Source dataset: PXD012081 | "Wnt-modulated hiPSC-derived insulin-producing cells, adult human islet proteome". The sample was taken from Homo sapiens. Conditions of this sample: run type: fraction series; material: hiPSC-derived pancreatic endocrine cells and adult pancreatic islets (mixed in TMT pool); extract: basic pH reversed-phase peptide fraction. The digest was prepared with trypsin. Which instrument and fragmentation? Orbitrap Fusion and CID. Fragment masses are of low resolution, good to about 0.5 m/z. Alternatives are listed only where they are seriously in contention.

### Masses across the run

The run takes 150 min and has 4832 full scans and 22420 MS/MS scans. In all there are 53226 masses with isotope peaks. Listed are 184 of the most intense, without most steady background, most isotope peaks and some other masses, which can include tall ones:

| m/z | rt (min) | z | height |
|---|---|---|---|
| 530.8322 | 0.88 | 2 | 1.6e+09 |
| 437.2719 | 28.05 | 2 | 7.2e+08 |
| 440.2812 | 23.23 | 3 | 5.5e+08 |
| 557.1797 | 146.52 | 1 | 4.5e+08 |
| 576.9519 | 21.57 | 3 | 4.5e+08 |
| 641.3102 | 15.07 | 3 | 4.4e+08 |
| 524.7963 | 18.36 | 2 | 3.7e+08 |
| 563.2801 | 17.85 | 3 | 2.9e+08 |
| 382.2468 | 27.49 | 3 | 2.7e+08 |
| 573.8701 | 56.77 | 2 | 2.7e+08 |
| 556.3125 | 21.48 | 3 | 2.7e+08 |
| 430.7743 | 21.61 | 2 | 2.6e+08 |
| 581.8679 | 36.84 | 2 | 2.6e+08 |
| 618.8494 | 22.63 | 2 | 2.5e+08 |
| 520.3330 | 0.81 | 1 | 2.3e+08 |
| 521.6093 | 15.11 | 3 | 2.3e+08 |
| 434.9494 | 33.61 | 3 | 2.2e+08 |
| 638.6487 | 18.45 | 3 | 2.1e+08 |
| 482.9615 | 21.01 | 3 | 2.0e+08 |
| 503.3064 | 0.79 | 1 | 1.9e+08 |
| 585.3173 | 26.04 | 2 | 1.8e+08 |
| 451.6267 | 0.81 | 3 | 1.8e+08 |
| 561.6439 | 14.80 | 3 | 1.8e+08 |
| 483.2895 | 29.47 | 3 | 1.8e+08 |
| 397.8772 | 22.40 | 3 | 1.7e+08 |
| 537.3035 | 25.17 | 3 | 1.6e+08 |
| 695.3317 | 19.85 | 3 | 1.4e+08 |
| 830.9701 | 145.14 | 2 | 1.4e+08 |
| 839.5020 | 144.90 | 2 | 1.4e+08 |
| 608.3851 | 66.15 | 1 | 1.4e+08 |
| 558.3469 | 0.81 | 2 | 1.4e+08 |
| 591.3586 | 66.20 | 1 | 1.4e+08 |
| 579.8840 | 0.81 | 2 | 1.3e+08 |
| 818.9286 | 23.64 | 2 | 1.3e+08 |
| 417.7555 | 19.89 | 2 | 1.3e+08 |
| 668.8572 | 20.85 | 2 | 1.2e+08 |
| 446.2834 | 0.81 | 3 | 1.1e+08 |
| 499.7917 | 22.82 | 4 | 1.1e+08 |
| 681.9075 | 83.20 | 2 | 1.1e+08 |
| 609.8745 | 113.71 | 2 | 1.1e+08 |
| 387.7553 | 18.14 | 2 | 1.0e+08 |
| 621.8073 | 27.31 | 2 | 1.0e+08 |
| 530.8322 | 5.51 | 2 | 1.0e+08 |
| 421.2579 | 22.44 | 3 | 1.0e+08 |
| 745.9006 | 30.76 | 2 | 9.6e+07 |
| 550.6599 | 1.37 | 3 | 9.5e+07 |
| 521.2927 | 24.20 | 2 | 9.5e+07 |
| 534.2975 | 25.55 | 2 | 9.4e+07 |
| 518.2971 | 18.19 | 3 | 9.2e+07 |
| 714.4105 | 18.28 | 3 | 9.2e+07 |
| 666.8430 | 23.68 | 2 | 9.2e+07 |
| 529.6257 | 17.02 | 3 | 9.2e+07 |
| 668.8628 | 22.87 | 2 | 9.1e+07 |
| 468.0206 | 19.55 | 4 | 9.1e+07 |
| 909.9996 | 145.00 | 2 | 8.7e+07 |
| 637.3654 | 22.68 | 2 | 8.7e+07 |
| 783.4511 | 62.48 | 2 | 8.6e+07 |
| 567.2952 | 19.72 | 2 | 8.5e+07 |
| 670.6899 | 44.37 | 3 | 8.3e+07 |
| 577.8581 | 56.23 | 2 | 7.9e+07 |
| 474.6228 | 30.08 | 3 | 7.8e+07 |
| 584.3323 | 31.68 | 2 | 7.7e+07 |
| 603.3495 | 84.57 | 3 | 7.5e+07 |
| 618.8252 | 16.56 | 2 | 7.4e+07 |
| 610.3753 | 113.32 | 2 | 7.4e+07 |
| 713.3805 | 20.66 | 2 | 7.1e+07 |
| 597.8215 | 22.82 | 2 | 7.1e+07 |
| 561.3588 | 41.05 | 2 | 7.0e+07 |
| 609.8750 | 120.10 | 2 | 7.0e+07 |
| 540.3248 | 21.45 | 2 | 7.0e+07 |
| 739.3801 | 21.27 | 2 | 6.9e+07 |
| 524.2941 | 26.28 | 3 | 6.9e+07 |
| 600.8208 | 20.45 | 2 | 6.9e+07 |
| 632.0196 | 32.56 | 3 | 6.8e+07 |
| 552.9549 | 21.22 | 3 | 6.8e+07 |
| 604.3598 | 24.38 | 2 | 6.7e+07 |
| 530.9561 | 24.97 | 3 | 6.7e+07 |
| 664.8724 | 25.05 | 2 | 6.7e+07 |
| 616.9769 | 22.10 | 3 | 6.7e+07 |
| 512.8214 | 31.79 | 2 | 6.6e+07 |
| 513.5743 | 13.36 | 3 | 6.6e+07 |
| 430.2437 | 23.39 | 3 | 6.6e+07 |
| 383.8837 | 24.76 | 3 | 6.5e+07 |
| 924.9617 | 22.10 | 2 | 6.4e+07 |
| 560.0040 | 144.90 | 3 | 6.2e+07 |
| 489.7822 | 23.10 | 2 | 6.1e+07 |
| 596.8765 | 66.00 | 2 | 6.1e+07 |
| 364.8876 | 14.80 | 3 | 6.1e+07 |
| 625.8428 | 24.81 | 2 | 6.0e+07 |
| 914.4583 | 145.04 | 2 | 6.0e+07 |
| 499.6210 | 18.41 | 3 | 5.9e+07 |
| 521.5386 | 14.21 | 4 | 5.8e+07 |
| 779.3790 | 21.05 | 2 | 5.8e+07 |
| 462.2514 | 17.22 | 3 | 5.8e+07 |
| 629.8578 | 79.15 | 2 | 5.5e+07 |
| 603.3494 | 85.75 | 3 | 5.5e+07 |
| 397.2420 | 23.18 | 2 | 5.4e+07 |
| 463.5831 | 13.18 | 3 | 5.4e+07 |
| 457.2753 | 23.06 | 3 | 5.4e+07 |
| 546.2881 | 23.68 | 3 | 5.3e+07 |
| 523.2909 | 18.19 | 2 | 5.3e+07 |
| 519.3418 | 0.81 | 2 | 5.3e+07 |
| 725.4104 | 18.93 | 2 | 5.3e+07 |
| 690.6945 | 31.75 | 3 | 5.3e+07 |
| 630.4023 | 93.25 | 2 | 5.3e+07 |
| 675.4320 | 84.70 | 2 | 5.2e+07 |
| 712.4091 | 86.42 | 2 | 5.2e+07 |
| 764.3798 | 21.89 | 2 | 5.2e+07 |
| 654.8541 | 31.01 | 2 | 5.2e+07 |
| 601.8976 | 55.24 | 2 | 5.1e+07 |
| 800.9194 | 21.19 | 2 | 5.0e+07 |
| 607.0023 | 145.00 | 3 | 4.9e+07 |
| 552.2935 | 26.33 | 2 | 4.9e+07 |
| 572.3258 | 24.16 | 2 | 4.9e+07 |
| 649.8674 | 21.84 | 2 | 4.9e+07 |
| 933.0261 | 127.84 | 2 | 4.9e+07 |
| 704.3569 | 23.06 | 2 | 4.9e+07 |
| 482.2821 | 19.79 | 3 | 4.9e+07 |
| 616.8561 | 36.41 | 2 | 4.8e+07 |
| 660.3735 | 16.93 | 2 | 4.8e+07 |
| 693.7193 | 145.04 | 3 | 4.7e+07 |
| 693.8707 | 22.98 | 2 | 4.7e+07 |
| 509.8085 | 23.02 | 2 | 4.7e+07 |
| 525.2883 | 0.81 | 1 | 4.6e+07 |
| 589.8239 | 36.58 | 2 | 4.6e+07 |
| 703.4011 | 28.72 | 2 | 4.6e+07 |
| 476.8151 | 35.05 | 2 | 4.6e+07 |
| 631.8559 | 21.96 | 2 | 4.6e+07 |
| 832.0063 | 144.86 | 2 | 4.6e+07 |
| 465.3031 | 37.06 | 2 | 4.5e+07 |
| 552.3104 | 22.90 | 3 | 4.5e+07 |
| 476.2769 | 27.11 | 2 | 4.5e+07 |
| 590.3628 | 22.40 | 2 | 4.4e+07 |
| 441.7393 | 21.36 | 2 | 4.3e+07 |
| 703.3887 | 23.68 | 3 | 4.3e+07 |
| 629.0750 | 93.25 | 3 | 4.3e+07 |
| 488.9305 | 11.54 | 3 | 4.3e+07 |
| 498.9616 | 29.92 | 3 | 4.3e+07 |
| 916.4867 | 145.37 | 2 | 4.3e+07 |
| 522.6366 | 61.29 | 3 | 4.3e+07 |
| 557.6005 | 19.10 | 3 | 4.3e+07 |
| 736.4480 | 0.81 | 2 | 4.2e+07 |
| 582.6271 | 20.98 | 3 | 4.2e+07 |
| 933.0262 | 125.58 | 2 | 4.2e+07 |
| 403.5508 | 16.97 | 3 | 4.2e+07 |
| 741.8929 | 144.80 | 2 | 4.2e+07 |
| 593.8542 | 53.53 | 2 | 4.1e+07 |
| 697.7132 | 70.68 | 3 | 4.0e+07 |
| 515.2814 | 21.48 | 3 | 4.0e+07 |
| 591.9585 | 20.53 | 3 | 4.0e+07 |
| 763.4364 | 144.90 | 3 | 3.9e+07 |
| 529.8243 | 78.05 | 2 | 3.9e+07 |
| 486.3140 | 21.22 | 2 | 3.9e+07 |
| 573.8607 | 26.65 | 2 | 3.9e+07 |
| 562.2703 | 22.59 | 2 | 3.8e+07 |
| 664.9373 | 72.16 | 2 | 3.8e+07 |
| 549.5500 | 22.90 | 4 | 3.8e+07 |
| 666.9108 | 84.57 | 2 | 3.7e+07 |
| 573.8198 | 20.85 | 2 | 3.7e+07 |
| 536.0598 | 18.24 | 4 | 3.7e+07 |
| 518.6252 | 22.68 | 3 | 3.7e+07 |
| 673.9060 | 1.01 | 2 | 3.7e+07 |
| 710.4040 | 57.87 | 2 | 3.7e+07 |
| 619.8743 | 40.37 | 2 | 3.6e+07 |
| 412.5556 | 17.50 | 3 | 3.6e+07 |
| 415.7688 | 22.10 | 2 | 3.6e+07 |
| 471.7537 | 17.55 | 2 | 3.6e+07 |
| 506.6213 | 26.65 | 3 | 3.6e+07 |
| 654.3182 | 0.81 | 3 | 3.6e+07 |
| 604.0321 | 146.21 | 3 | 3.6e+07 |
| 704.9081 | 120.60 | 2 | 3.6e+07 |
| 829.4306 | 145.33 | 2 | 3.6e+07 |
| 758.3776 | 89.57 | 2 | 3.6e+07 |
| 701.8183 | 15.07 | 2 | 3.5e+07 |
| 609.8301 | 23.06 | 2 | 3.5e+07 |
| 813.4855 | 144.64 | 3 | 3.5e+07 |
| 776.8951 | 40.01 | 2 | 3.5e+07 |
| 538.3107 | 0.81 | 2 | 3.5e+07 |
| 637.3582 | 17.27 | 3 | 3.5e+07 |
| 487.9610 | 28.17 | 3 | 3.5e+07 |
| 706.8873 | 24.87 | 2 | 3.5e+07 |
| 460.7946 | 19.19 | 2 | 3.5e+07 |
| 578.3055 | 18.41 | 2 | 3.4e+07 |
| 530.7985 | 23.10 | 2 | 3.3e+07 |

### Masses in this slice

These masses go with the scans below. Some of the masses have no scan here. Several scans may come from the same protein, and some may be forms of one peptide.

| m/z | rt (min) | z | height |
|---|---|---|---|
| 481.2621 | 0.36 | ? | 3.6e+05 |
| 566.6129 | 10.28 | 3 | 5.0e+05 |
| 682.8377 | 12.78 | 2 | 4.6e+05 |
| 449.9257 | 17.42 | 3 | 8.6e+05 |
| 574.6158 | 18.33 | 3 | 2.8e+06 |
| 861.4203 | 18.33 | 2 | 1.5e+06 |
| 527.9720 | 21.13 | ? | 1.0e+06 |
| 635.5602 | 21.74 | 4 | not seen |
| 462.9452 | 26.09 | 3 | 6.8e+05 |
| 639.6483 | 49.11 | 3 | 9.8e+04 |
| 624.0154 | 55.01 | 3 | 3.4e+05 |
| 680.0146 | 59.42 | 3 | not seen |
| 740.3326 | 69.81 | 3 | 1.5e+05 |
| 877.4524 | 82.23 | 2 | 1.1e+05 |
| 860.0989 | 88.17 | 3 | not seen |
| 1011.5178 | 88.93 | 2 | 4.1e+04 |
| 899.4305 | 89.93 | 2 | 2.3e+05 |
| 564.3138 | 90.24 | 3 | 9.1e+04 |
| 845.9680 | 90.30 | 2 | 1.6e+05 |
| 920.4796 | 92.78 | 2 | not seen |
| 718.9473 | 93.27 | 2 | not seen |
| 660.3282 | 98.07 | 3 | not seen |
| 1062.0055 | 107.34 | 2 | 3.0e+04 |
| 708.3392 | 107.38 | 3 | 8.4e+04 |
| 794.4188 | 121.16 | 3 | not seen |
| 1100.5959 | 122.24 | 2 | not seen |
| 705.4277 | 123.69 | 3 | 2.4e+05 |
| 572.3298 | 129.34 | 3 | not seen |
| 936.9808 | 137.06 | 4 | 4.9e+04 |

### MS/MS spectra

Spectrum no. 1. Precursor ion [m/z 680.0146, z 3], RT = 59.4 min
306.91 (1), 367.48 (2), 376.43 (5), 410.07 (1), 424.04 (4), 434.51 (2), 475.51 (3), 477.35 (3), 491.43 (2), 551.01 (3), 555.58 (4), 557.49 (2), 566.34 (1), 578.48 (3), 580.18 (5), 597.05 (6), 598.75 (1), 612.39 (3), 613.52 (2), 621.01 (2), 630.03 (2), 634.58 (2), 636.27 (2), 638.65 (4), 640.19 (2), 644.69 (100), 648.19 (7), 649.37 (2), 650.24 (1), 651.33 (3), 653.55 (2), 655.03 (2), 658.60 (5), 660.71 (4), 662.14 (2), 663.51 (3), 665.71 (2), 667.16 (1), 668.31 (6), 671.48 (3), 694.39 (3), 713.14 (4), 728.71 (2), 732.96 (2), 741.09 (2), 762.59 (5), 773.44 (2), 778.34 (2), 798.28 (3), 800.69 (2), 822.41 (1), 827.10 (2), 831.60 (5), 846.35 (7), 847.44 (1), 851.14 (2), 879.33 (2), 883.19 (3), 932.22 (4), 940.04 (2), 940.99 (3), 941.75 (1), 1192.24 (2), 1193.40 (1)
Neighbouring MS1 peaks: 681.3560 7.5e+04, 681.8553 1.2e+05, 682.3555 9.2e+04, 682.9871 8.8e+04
Identified fragments:
597.05 y10^2
653.55 y11^2
846.35 b5
578.48 b8^2
477.35 a2
644.69 y11-H2O^2 or y11-NH3^2
847.44 b5 isotope
Putative peptide: (tmt)-QM(ox)NNIPLVSETNNYR
Confidence: 0.90
Also possible: -

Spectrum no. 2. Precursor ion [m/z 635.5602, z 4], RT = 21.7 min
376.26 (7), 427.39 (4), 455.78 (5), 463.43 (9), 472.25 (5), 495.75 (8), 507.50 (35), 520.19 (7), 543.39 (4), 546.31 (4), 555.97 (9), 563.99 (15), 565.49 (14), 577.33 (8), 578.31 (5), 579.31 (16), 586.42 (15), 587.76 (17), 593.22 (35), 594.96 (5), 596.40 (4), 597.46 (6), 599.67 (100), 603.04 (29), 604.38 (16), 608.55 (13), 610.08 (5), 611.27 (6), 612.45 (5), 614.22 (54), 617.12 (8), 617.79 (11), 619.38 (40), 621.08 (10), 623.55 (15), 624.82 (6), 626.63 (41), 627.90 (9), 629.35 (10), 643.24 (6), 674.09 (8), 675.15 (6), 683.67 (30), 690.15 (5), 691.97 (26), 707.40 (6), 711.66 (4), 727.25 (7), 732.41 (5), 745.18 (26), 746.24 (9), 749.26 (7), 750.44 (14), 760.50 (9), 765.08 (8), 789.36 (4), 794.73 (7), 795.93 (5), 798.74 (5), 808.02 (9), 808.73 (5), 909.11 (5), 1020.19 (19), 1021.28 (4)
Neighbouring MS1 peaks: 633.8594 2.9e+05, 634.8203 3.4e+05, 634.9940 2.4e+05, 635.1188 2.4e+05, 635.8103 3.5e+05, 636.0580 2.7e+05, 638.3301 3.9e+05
Identified fragments:
614.22 y5
463.43 y8^2
563.99 y10^2
627.90 y11^2
691.97 y12^2
760.50 y13^2
507.50 y13^3
472.25 b2
745.18 b5
1020.19 b7
579.31 b8^2
707.40 b10^2
808.02 b12^2
746.24 b5 isotope
1021.28 b7 isotope
Putative peptide: (tmt)-LEASDC(cam)DHQQNSPTLERPGR
Confidence: 0.99
Also possible: -

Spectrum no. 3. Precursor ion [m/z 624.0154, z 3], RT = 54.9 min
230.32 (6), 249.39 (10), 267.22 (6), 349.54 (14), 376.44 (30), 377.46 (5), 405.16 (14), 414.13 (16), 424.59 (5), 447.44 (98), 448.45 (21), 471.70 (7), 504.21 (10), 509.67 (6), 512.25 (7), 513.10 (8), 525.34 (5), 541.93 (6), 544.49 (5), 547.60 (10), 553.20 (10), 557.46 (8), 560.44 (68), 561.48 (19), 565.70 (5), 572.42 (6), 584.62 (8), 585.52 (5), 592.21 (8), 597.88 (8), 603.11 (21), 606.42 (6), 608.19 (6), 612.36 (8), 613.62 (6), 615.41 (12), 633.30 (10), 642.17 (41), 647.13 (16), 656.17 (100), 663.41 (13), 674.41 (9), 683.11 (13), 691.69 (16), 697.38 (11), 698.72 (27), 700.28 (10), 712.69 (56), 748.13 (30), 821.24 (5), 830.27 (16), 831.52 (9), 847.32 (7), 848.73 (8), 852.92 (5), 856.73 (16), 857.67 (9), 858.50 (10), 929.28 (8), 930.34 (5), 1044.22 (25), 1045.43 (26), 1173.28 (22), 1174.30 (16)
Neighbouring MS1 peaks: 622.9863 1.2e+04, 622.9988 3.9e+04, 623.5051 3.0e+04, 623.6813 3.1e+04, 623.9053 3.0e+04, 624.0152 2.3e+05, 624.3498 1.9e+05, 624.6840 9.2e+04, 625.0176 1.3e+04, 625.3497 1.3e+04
Identified fragments:
376.44 y1
447.44 y2
560.44 y3
697.38 y4
349.54 y4^2
414.13 y5^2
592.21 y8^2
656.17 b9^2
712.69 b10^2
748.13 b11^2
377.46 y1 isotope
448.45 y2 isotope
561.48 y3 isotope
Putative peptide: (tmt)-NLTELEDEHLAK(tmt)
Confidence: 0.80
Also possible: -

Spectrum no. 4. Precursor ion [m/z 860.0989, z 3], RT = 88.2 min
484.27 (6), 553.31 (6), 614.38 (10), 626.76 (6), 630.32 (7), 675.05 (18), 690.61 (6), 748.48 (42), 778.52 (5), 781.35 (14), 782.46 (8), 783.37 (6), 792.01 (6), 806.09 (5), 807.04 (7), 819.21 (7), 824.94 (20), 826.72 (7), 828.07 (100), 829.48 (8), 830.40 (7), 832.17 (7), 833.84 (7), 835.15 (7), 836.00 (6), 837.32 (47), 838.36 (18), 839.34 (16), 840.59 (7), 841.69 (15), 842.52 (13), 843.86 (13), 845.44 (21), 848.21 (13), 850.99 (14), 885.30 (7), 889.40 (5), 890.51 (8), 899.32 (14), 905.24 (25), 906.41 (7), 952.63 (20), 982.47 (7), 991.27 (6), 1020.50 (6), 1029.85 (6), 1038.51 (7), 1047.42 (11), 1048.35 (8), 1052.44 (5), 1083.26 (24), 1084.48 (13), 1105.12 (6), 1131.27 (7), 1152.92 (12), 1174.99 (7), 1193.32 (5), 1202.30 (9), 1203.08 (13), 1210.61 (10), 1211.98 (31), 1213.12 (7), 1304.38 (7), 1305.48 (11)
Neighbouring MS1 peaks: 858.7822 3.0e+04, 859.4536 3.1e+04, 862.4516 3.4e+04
Identified fragments: none
Putative peptide: none found

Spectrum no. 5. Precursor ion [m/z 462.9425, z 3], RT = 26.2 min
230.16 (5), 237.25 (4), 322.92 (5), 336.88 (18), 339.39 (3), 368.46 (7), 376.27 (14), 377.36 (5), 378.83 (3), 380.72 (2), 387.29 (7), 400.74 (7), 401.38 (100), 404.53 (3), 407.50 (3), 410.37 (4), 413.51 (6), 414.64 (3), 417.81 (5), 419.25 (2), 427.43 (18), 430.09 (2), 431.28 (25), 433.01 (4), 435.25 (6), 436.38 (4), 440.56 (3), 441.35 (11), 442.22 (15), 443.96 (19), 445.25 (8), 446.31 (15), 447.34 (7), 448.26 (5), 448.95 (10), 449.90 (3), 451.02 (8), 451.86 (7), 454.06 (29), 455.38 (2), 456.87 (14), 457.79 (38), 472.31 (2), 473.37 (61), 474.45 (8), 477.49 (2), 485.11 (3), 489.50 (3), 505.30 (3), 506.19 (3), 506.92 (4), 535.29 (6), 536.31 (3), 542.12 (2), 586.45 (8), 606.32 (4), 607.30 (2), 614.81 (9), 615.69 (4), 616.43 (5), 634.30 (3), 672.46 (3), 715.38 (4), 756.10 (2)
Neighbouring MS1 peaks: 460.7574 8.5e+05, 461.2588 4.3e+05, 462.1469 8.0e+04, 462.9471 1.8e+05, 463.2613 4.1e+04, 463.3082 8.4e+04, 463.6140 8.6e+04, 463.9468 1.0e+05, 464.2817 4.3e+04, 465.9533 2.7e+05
Identified fragments:
473.37 y4
586.45 y5
715.38 y6
472.31 b2
672.46 b4
336.88 b4^2
401.38 b5^2
457.79 b6^2
448.95 b6-H2O^2
474.45 y4 isotope
Putative peptide: (tmt)-ELSIELANIR
Confidence: 0.50
Also possible: (tmt)-LGQGSGQGPK(tmt), probability 0.05

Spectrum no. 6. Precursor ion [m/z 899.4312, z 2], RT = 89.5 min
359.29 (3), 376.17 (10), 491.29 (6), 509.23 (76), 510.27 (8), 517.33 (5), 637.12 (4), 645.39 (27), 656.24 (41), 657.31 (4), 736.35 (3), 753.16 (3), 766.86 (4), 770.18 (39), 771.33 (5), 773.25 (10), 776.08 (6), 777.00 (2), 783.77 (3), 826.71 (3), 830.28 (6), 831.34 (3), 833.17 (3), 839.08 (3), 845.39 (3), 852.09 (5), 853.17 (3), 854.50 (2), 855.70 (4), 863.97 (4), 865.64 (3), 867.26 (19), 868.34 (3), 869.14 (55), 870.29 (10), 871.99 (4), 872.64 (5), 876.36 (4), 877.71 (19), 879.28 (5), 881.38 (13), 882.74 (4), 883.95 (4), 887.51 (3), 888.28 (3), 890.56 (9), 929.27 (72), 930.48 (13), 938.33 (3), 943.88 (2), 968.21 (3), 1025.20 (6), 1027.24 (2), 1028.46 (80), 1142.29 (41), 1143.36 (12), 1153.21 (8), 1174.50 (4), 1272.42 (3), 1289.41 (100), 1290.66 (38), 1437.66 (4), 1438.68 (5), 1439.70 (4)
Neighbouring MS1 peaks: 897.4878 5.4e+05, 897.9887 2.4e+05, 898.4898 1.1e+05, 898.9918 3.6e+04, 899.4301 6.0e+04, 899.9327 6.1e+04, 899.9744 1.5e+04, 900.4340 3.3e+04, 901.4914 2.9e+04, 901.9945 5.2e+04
Identified fragments:
509.23 y4
656.24 y5
770.18 y6
869.14 y7
968.21 y8
1025.20 y9
517.33 b3
645.39 b4
773.25 b5
830.28 b6
929.27 b7
1028.46 b8
1142.29 b9
1289.41 b10
753.16 y6-NH3
1272.42 b10-NH3
890.56 p-H2O^2
510.27 y4 isotope
657.31 y5 isotope
771.33 y6 isotope
831.34 b6 isotope
870.29 y7 isotope
1143.36 b9 isotope
Putative peptide: (tmt)-DTAQQGVVNFPYDD
Confidence: 0.99
Also possible: -

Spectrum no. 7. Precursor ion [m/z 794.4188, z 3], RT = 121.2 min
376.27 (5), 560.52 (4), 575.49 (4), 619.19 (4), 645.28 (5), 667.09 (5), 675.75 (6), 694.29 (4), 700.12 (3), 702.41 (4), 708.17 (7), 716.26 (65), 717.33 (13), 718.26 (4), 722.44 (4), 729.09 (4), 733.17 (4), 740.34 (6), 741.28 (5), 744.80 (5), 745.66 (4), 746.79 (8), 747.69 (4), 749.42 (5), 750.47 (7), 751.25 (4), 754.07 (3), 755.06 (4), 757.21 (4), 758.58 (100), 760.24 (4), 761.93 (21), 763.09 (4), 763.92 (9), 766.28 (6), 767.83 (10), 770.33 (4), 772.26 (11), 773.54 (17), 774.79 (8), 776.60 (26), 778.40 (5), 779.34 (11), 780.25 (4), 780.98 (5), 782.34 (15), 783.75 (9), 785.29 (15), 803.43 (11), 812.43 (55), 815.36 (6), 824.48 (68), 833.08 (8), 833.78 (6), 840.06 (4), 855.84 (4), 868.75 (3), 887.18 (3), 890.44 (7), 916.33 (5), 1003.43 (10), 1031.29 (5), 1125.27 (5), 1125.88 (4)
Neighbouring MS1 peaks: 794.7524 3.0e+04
Identified fragments:
376.27 y3
716.26 y6
815.36 y7
916.33 y8
763.92 y14^2
812.43 y15^2
645.28 b4
758.58 b5
783.75 b13^2
1003.43 b17^2
803.43 y15-H2O^2
740.34 b5-H2O
824.48 b14-H2O^2
717.33 y6 isotope
Putative peptide: (tmt)-NTEALPPPTSLDTVPSRDEL
Confidence: 0.99
Also possible: -

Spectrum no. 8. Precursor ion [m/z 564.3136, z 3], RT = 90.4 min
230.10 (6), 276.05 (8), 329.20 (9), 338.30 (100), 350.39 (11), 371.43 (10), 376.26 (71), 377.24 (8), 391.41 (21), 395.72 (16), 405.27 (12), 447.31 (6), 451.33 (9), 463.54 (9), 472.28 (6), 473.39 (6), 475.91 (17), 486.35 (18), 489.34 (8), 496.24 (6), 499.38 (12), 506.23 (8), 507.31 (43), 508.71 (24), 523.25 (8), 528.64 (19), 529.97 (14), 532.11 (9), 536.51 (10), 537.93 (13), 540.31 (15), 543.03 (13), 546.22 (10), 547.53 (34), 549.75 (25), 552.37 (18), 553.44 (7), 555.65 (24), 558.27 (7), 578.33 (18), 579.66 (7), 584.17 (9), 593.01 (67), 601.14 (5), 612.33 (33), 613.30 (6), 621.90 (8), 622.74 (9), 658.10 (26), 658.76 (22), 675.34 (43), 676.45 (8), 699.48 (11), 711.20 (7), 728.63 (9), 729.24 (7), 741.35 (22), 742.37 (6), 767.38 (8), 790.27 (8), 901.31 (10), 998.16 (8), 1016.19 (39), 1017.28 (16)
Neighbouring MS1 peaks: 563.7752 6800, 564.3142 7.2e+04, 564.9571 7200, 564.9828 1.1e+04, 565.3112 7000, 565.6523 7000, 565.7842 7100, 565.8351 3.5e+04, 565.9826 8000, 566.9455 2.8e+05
Identified fragments:
376.26 y1
507.31 y2
578.33 y3
675.34 y4
338.30 y4^2
790.27 y5
395.72 y5^2
475.91 y6^2
540.31 y7^2
499.38 b3
612.33 b4
741.35 b5
371.43 b5^2
901.31 b6
451.33 b6^2
508.71 b7^2
593.01 b9^2
658.76 b10^2
489.34 y2-H2O
558.27 p-H2O^3
377.24 y1 isotope
613.30 b4 isotope
676.45 y4 isotope
742.37 b5 isotope
Putative peptide: (tmt)-GVLIEC(cam)DPAMK(tmt)
Confidence: 0.99
Also possible: -

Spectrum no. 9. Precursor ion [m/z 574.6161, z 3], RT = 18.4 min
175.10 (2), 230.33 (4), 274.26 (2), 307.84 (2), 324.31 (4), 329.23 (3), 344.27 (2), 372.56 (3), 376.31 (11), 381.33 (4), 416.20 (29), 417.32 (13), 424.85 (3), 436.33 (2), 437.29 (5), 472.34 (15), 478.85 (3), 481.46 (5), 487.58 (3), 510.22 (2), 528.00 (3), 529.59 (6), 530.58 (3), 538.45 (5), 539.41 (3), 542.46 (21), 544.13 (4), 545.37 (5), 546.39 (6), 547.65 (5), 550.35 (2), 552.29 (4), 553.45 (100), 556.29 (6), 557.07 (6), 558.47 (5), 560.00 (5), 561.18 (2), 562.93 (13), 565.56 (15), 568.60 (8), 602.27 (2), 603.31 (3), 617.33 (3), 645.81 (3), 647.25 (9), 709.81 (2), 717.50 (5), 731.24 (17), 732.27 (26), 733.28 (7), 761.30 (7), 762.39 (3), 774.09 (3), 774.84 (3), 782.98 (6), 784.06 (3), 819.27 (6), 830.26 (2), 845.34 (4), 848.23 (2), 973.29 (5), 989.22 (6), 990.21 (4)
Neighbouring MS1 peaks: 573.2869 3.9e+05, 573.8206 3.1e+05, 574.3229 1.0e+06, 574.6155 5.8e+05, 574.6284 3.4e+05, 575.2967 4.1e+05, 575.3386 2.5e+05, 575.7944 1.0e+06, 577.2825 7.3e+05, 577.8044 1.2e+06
Identified fragments:
175.10 y1
550.35 y4
848.23 b6
376.31 a2
472.34 b7-H2O^2 or y8-H2O^2
647.25 y5 or b4
Putative peptide: (tmt)-SSENNSLNPEVM(ox)R
Confidence: 0.90
Also possible: -

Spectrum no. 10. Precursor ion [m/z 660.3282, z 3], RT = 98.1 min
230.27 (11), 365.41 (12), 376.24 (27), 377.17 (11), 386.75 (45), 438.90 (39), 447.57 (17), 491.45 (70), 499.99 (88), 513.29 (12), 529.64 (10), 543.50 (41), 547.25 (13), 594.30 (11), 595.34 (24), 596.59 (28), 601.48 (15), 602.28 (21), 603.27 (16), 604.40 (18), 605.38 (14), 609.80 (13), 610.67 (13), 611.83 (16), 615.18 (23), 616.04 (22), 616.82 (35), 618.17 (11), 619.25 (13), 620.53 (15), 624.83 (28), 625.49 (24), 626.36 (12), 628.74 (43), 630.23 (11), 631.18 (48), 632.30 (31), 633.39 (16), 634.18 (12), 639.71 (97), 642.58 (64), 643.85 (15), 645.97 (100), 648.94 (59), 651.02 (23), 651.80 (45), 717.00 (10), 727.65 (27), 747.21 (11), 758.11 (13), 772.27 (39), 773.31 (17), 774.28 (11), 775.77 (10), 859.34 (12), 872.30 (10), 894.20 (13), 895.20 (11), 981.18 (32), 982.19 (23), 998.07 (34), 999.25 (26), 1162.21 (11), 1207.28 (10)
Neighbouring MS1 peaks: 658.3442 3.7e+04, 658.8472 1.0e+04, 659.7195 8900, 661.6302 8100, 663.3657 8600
Identified fragments:
618.17 y6
772.27 y8
386.75 y8^2
998.07 y10
499.99 y10^2
543.50 y11^2
616.82 y12^2
747.21 b5
894.20 b6
981.18 b7
1207.28 b9
604.40 b9^2
717.00 b12^2
773.31 y8 isotope
982.19 b7 isotope
999.25 y10 isotope
Putative peptide: (tmt)-SPVFSFSPEPGAGDEAR
Confidence: 0.90
Also possible: -

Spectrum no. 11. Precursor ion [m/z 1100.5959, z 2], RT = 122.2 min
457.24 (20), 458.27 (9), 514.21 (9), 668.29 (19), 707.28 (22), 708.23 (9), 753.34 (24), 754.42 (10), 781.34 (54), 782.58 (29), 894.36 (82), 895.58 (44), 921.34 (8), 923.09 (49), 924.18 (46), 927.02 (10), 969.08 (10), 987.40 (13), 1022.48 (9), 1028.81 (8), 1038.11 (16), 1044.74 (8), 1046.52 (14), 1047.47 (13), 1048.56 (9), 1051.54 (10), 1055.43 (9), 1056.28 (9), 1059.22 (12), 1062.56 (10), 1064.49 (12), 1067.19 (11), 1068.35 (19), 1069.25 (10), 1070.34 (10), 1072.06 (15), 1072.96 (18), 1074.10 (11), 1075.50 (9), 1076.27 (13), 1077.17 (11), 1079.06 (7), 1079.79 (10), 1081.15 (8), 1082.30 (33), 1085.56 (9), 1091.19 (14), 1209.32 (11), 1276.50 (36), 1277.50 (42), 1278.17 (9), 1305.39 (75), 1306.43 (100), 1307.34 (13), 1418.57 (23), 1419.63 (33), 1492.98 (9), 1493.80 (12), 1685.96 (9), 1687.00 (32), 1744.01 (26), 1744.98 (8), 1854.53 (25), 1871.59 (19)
Identified fragments:
707.28 y7
923.09 y9
1038.11 y10
1305.39 y13
1418.57 y14
1685.96 y17
457.24 b2
514.21 b3
668.29 b5
781.34 b6
894.36 b7
1276.50 b11
753.34 a6
1091.19 p-H2O^2
708.23 y7 isotope
Putative peptide: (tmt)-VQGPGILPGLDSESASSSIR picked at isotope +1
Confidence: 0.90
Also possible: -

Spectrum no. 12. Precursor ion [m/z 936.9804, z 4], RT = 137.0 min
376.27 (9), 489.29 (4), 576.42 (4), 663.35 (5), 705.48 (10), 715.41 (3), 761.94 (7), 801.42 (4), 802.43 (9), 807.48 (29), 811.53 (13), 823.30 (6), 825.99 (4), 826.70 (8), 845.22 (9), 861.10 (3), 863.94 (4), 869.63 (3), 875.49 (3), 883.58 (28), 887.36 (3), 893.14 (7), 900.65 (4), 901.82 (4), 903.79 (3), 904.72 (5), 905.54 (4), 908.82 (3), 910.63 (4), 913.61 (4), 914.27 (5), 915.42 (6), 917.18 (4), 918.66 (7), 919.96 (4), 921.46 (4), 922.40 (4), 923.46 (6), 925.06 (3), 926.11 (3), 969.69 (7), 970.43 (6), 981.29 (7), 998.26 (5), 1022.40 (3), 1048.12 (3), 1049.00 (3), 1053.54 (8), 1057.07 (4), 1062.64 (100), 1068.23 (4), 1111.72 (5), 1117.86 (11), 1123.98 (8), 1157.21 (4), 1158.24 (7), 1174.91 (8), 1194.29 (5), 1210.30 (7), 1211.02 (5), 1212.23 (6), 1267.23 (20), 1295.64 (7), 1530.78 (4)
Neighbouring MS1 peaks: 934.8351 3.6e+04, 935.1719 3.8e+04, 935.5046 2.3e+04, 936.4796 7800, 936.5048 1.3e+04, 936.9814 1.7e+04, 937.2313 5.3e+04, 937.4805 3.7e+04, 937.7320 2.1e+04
Identified fragments:
376.27 y1
489.29 y2
576.42 y3
823.30 y5
981.29 y7
811.53 y14^2
903.79 y16^2
705.48 b11^2
761.94 b12^2
826.70 b13^2
1062.64 b18^2
1174.91 b20^2
1267.23 b22^2
1295.64 b23^2
1053.54 b18-H2O^2
Putative peptide: (tmt)-VMSNLVEHNGVLESEAGQPQALGSSGTC(cam)SSLK(tmt)
Confidence: 0.99
Also possible: -

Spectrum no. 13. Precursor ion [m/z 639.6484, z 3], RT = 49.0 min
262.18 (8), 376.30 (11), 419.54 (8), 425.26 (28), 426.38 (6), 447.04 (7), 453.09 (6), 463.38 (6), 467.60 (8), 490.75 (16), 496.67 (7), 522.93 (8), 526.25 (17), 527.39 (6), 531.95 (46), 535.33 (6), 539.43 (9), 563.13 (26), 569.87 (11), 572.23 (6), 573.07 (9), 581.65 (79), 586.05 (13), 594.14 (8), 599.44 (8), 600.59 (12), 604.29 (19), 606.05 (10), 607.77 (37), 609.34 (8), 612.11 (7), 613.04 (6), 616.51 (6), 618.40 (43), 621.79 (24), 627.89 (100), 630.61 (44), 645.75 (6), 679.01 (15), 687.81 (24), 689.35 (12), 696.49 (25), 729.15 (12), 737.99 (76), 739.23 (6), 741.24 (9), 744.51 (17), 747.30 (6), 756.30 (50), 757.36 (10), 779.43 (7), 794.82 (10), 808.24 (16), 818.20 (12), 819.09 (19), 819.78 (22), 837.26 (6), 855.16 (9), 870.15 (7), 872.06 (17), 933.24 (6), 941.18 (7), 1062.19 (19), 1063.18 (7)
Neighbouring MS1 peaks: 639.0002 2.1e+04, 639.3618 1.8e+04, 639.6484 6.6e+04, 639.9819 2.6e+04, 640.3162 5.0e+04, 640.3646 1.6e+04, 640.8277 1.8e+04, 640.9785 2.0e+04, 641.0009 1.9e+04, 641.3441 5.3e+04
Identified fragments:
262.18 y2
425.26 y3
526.25 y4
756.30 y6
618.40 b4
689.35 b5
531.95 b8^2
581.65 b9^2
645.75 b10^2
696.49 b11^2
872.06 b14^2
609.34 y5-H2O
522.93 b8-H2O^2
527.39 y4 isotope
757.36 y6 isotope
Putative peptide: (tmt)-LTSSAEDEVETTYSR
Confidence: 0.99
Also possible: -

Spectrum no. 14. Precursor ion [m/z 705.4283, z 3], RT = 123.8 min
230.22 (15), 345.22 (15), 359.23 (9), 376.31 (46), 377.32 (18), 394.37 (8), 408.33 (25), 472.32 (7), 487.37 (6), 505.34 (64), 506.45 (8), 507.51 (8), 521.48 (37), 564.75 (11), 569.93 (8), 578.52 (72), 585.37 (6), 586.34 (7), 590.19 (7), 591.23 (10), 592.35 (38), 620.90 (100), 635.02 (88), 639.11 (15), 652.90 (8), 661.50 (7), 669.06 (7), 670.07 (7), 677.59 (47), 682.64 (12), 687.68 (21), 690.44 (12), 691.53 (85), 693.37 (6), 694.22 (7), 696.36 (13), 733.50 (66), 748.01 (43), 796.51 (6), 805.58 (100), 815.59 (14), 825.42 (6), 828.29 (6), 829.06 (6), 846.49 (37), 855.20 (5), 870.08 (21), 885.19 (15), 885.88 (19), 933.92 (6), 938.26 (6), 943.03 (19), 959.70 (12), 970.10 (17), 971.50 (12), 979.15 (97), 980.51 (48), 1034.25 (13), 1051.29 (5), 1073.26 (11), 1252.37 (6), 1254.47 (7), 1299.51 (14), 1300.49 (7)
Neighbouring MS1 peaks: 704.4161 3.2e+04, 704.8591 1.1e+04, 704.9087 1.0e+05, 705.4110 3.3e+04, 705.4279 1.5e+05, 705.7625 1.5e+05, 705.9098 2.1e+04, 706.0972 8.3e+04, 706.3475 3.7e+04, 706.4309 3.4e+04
Identified fragments:
376.31 y1
505.34 y2
733.50 y4
846.49 y5
959.70 y6
885.88 y11^2
345.22 b1
815.59 b3
408.33 b3^2
521.48 b5^2
578.52 b6^2
635.02 b7^2
691.53 b8^2
748.01 b9^2
805.58 b10^2
870.08 b11^2
359.23 y1-NH3
487.37 y2-H2O
682.64 b8-H2O^2
796.51 b10-H2O^2
506.45 y2 isotope
Putative peptide: (tmt)-DLK(tmt)PENLLLDEK(tmt)
Confidence: 0.99
Also possible: -

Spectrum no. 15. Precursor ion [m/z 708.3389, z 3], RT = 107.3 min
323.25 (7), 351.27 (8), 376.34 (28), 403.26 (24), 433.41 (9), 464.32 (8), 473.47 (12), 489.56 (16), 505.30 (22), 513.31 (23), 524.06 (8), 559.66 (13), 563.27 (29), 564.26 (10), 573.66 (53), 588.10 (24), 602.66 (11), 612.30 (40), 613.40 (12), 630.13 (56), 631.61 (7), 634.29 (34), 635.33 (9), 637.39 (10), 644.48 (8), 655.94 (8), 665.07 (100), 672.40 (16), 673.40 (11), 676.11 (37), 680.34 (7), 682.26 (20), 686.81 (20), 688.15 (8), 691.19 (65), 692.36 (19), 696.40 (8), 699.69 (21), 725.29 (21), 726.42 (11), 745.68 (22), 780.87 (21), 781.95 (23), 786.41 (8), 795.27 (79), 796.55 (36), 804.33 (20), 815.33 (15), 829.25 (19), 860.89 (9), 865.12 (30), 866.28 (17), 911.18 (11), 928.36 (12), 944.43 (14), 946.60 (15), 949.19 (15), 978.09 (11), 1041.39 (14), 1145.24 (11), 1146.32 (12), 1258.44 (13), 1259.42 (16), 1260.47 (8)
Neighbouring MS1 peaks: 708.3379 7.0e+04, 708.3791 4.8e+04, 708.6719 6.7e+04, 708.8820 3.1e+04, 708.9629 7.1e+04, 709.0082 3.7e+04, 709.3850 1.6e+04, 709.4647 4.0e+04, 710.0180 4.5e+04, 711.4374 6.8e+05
Identified fragments:
403.26 y5
563.27 y6
634.29 y7
865.12 y9
433.41 y9^2
489.56 y10^2
588.10 y12^2
665.07 y14^2
682.26 b3
795.27 b4
630.13 b9^2
745.68 b11^2
780.87 b12^2
860.89 b13^2
946.60 b16^2
688.15 y8-NH3
564.26 y6 isotope
635.33 y7 isotope
866.28 y9 isotope
Putative peptide: (tmt)-EYC(cam)LPGPVLC(cam)AAC(cam)GGGGR
Confidence: 0.90
Also possible: -

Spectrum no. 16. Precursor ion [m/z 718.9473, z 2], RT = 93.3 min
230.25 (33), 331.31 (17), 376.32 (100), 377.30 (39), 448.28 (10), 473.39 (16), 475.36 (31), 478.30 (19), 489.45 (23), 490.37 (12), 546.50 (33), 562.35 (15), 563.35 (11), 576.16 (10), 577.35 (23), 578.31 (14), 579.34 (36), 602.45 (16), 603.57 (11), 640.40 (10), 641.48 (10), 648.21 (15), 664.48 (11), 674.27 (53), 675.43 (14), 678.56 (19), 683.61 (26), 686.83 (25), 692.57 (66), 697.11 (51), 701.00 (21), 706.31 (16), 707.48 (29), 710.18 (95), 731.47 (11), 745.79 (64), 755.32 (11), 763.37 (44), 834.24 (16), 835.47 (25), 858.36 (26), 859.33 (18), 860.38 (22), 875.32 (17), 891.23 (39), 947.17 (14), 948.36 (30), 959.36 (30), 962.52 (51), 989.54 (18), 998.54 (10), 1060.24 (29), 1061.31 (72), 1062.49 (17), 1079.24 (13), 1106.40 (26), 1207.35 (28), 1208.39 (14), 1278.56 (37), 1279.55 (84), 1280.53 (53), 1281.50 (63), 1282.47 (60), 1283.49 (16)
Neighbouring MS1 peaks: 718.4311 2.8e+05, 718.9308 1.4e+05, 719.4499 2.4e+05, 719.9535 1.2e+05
Identified fragments:
376.32 y1
475.36 y2
546.50 y3
674.27 y4
745.79 y5
858.36 y6
959.36 y7
331.31 b1
478.30 b2
579.34 b3
692.57 b4
763.37 b5
962.52 b7
710.18 p-H2O^2
675.43 y4 isotope
859.33 y6 isotope
Putative peptide: (tmt)-TFTLAQAVK(tmt)
Confidence: 0.99
Also possible: -

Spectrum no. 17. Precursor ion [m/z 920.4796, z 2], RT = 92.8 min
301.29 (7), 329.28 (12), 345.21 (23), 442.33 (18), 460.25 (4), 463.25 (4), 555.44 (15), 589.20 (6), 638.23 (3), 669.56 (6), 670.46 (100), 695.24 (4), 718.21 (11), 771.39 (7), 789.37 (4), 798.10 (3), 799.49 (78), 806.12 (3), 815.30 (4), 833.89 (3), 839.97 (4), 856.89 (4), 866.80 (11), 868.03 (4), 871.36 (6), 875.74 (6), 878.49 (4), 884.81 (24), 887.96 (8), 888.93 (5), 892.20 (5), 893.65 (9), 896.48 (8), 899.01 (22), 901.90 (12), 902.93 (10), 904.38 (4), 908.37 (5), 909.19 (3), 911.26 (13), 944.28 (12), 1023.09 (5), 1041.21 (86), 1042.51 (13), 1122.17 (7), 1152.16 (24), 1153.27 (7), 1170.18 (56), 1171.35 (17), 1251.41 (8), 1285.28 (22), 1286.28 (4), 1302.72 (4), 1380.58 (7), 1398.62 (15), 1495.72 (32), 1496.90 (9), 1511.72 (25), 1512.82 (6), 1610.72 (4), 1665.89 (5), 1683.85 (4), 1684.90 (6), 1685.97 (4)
Identified fragments:
345.21 y3
460.25 y4
589.20 y5
718.21 y6
944.28 y8
1398.62 y12
1511.72 y13
329.28 b1
442.33 b2
555.44 b3
670.46 b4
799.49 b5
896.48 b6
1495.72 b11
1665.89 b13
878.49 b6-H2O
301.29 a1
771.39 a5
911.26 p-H2O^2
1496.90 b11 isotope
1512.82 y13 isotope
Putative peptide: (tmt)-VLLDEPPEEEDGLR
Confidence: 0.99
Also possible: -

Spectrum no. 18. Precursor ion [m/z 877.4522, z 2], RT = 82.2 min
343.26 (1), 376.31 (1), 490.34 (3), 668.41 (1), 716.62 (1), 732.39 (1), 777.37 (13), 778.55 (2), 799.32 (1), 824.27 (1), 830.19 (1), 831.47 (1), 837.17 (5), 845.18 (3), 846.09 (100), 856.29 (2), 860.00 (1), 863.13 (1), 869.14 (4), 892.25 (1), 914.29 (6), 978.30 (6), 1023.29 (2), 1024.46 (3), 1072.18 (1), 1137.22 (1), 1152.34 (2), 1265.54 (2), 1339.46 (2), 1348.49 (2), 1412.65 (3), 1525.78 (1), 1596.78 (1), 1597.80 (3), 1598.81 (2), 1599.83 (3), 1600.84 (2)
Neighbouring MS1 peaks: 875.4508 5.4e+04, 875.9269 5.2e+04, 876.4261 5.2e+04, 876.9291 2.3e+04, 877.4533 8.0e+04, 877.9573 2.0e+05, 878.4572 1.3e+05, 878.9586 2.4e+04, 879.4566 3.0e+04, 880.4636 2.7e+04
Identified fragments:
376.31 y1
Putative peptide: (tmt)-WSSNGYFYSGK(tmt)
Confidence: 0.60
Also possible: -

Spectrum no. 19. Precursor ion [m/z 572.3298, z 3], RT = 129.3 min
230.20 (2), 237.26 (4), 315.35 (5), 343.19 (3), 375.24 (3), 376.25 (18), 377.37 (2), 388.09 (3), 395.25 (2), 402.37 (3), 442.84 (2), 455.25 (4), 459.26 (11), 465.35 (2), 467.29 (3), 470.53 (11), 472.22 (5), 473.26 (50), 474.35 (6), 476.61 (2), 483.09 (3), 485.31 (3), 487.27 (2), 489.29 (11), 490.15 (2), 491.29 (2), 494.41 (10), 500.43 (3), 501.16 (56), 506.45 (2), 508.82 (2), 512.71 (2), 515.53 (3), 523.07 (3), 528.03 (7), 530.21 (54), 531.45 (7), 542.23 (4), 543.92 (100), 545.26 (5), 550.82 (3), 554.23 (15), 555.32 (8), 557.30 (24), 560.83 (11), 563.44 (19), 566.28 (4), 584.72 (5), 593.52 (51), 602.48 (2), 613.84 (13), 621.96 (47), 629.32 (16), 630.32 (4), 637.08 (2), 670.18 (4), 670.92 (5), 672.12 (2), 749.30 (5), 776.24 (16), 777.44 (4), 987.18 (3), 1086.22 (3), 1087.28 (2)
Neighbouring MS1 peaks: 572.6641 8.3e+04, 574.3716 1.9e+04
Identified fragments:
376.25 y1
473.26 y2
530.21 y3
629.32 y4
470.53 y7^2
776.24 b4
494.41 b6^2
543.92 b7^2
593.52 b8^2
621.96 b9^2
455.25 y2-H2O
377.37 y1 isotope
474.35 y2 isotope
630.32 y4 isotope
777.44 b4 isotope
Putative peptide: (tmt)-C(cam)LC(cam)LPNVVGPK(tmt)
Confidence: 0.99
Also possible: -

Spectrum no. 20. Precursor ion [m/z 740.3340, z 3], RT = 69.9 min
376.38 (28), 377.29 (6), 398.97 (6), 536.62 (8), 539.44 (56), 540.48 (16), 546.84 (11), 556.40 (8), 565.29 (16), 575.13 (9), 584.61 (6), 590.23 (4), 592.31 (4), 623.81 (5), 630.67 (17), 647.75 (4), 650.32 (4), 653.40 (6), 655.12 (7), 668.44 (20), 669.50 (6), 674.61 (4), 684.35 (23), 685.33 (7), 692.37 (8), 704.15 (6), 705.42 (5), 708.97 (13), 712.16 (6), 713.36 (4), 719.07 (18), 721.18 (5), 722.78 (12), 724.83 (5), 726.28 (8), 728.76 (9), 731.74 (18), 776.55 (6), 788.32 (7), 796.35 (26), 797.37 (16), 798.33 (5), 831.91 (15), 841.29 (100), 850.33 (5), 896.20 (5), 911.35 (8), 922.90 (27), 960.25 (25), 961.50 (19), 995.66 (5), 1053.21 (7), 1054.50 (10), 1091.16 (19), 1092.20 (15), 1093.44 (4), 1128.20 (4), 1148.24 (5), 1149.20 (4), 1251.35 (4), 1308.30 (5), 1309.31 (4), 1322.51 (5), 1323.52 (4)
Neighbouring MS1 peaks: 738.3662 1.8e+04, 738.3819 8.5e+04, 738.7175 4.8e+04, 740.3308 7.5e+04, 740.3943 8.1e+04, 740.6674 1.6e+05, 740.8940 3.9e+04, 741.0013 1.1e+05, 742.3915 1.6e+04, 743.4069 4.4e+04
Identified fragments:
376.38 y1
539.44 y2
668.44 y3
796.35 y4
911.35 y5
630.67 y8^2
726.28 b4
960.25 b6
575.13 b8^2
841.29 b12^2
650.32 y3-H2O
1054.50 y6-NH3
831.91 b12-H2O^2
540.48 y2 isotope
669.50 y3 isotope
Putative peptide: (tmt)-FM(ox)SDAYMGC(cam)DQEYK(tmt)
Confidence: 0.98
Also possible: -

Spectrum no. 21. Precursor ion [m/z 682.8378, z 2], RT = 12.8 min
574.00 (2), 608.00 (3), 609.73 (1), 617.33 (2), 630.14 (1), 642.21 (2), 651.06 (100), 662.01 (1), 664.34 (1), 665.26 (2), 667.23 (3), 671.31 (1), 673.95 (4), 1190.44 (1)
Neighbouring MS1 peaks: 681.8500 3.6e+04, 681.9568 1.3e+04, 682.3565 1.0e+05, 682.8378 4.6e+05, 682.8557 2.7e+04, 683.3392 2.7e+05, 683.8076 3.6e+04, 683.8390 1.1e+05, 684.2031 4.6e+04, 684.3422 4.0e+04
Identified fragments:
673.95 p-H2O^2
Putative peptide: (tmt)-M(ox)ELEQANER
Confidence: 0.90
Also possible: -

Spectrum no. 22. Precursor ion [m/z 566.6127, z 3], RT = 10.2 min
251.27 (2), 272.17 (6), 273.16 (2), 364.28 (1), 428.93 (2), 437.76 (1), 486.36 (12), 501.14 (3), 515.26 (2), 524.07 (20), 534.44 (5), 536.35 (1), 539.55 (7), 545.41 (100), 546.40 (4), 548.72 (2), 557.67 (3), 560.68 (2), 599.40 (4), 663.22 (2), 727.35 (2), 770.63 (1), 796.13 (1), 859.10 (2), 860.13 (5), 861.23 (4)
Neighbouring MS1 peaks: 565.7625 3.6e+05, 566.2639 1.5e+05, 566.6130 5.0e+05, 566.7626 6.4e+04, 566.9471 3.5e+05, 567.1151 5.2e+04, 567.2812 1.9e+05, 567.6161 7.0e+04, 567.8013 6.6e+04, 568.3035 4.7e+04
Identified fragments:
599.40 y8^2
501.14 b2
428.93 b5^2
486.36 y6^2 or b6^2
Putative peptide: (tmt)-RDPEEDGM(ox)M(ox)K(tmt)
Confidence: 0.90
Also possible: -

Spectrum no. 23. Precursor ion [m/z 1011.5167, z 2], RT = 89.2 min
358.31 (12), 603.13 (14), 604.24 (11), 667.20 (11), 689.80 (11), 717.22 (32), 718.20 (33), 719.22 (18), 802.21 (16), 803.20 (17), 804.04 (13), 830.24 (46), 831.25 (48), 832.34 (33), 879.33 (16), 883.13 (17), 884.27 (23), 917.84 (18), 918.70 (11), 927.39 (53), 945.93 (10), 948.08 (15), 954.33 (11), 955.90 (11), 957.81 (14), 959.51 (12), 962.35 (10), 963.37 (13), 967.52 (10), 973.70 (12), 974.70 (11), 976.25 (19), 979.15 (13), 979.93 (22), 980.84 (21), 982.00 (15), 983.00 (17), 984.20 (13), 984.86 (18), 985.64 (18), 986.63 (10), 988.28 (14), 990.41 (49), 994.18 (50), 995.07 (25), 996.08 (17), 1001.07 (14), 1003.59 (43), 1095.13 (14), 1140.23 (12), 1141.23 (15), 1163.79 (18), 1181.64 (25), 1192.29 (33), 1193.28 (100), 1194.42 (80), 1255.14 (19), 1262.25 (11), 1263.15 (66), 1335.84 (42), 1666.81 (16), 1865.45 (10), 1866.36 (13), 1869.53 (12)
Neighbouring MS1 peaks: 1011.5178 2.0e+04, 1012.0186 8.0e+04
Identified fragments:
667.20 y5
883.13 y7
1192.29 y10
358.31 b1
603.13 b3
717.22 b4
830.24 b5
927.39 b6
1666.81 b13-H2O
802.21 a5
Putative peptide: (tmt)-QMNNIPLVSETNNYR
Confidence: 0.90
Also possible: -

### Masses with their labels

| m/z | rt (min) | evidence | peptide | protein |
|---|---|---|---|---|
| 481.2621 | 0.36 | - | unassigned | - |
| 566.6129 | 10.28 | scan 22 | (tmt)-RDPEEDGM(ox)M(ox)K(tmt) | STAG2 |
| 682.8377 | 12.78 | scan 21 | (tmt)-M(ox)ELEQANER | CDYL |
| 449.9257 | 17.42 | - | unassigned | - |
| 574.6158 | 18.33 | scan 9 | (tmt)-SSENNSLNPEVM(ox)R | CDYL |
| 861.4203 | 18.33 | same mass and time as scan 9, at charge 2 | (tmt)-SSENNSLNPEVM(ox)R | CDYL |
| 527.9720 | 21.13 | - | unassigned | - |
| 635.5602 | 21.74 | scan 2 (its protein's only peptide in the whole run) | (tmt)-LEASDC(cam)DHQQNSPTLERPGR | NMNAT1 (rests on one peptide) |
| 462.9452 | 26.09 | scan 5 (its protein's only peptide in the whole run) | (tmt)-ELSIELANIR (uncertain) | MTUS2, if the peptide is right (rests on one peptide) |
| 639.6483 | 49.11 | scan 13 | (tmt)-LTSSAEDEVETTYSR | HELZ |
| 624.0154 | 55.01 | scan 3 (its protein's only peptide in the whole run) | (tmt)-NLTELEDEHLAK(tmt) (uncertain) | NVL, if the peptide is right (rests on one peptide) |
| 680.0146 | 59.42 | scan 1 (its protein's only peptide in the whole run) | (tmt)-QM(ox)NNIPLVSETNNYR | KBTBD6 (rests on one peptide) |
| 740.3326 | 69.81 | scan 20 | (tmt)-FM(ox)SDAYMGC(cam)DQEYK(tmt) | SNRNP200 |
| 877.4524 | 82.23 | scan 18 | (tmt)-WSSNGYFYSGK(tmt) (uncertain) | TP53BP1, if the peptide is right |
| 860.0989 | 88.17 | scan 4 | unassigned | - |
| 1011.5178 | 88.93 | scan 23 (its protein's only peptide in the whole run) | (tmt)-QMNNIPLVSETNNYR | KBTBD6 (rests on one peptide) |
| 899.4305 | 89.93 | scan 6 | (tmt)-DTAQQGVVNFPYDD | SRI |
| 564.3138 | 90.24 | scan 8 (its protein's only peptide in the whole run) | (tmt)-GVLIEC(cam)DPAMK(tmt) | GTF2H5 (rests on one peptide) |
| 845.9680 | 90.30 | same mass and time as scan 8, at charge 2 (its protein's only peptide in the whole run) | (tmt)-GVLIEC(cam)DPAMK(tmt) | GTF2H5 (rests on one peptide) |
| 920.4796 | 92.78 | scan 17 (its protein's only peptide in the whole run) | (tmt)-VLLDEPPEEEDGLR | TDRP (rests on one peptide) |
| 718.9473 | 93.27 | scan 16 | (tmt)-TFTLAQAVK(tmt) | HELZ |
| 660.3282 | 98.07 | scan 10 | (tmt)-SPVFSFSPEPGAGDEAR | BRSK1 |
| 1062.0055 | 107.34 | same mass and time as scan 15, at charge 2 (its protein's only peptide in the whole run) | (tmt)-EYC(cam)LPGPVLC(cam)AAC(cam)GGGGR | FAAP100 (rests on one peptide) |
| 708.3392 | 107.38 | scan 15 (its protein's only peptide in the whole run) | (tmt)-EYC(cam)LPGPVLC(cam)AAC(cam)GGGGR | FAAP100 (rests on one peptide) |
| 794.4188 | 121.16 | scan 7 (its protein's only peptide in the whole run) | (tmt)-NTEALPPPTSLDTVPSRDEL | COLGALT2 (rests on one peptide) |
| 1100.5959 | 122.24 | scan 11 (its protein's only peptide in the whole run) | (tmt)-VQGPGILPGLDSESASSSIR picked at isotope +1 | PACC1 (rests on one peptide) |
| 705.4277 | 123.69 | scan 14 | (tmt)-DLK(tmt)PENLLLDEK(tmt) | BRSK1 (or a close relative) |
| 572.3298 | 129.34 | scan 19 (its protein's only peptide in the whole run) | (tmt)-C(cam)LC(cam)LPNVVGPK(tmt) | LAMB3 (rests on one peptide) |
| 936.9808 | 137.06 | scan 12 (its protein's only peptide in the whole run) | (tmt)-VMSNLVEHNGVLESEAGQPQALGSSGTC(cam)SSLK(tmt) | RRP1B (rests on one peptide) |

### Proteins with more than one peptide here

- Scans 9 and 21: 2 peptides of Chromodomain Y-like protein (CDYL, Q9Y232). These scans cover residues 361-373 and 561-569 of its 598 residues.
- Scans 10 and 14: 2 peptides of Serine/threonine-protein kinase BRSK1 (BRSK1, Q8TDC3). These scans cover residues 156-167 and 450-466 of its 778 residues. 1 of the peptides could also come from a close relative.
- Scans 13 and 16: 2 peptides of Probable helicase with zinc finger domain (HELZ, P42694). These scans cover residues 675-683 and 1561-1575 of its 1942 residues.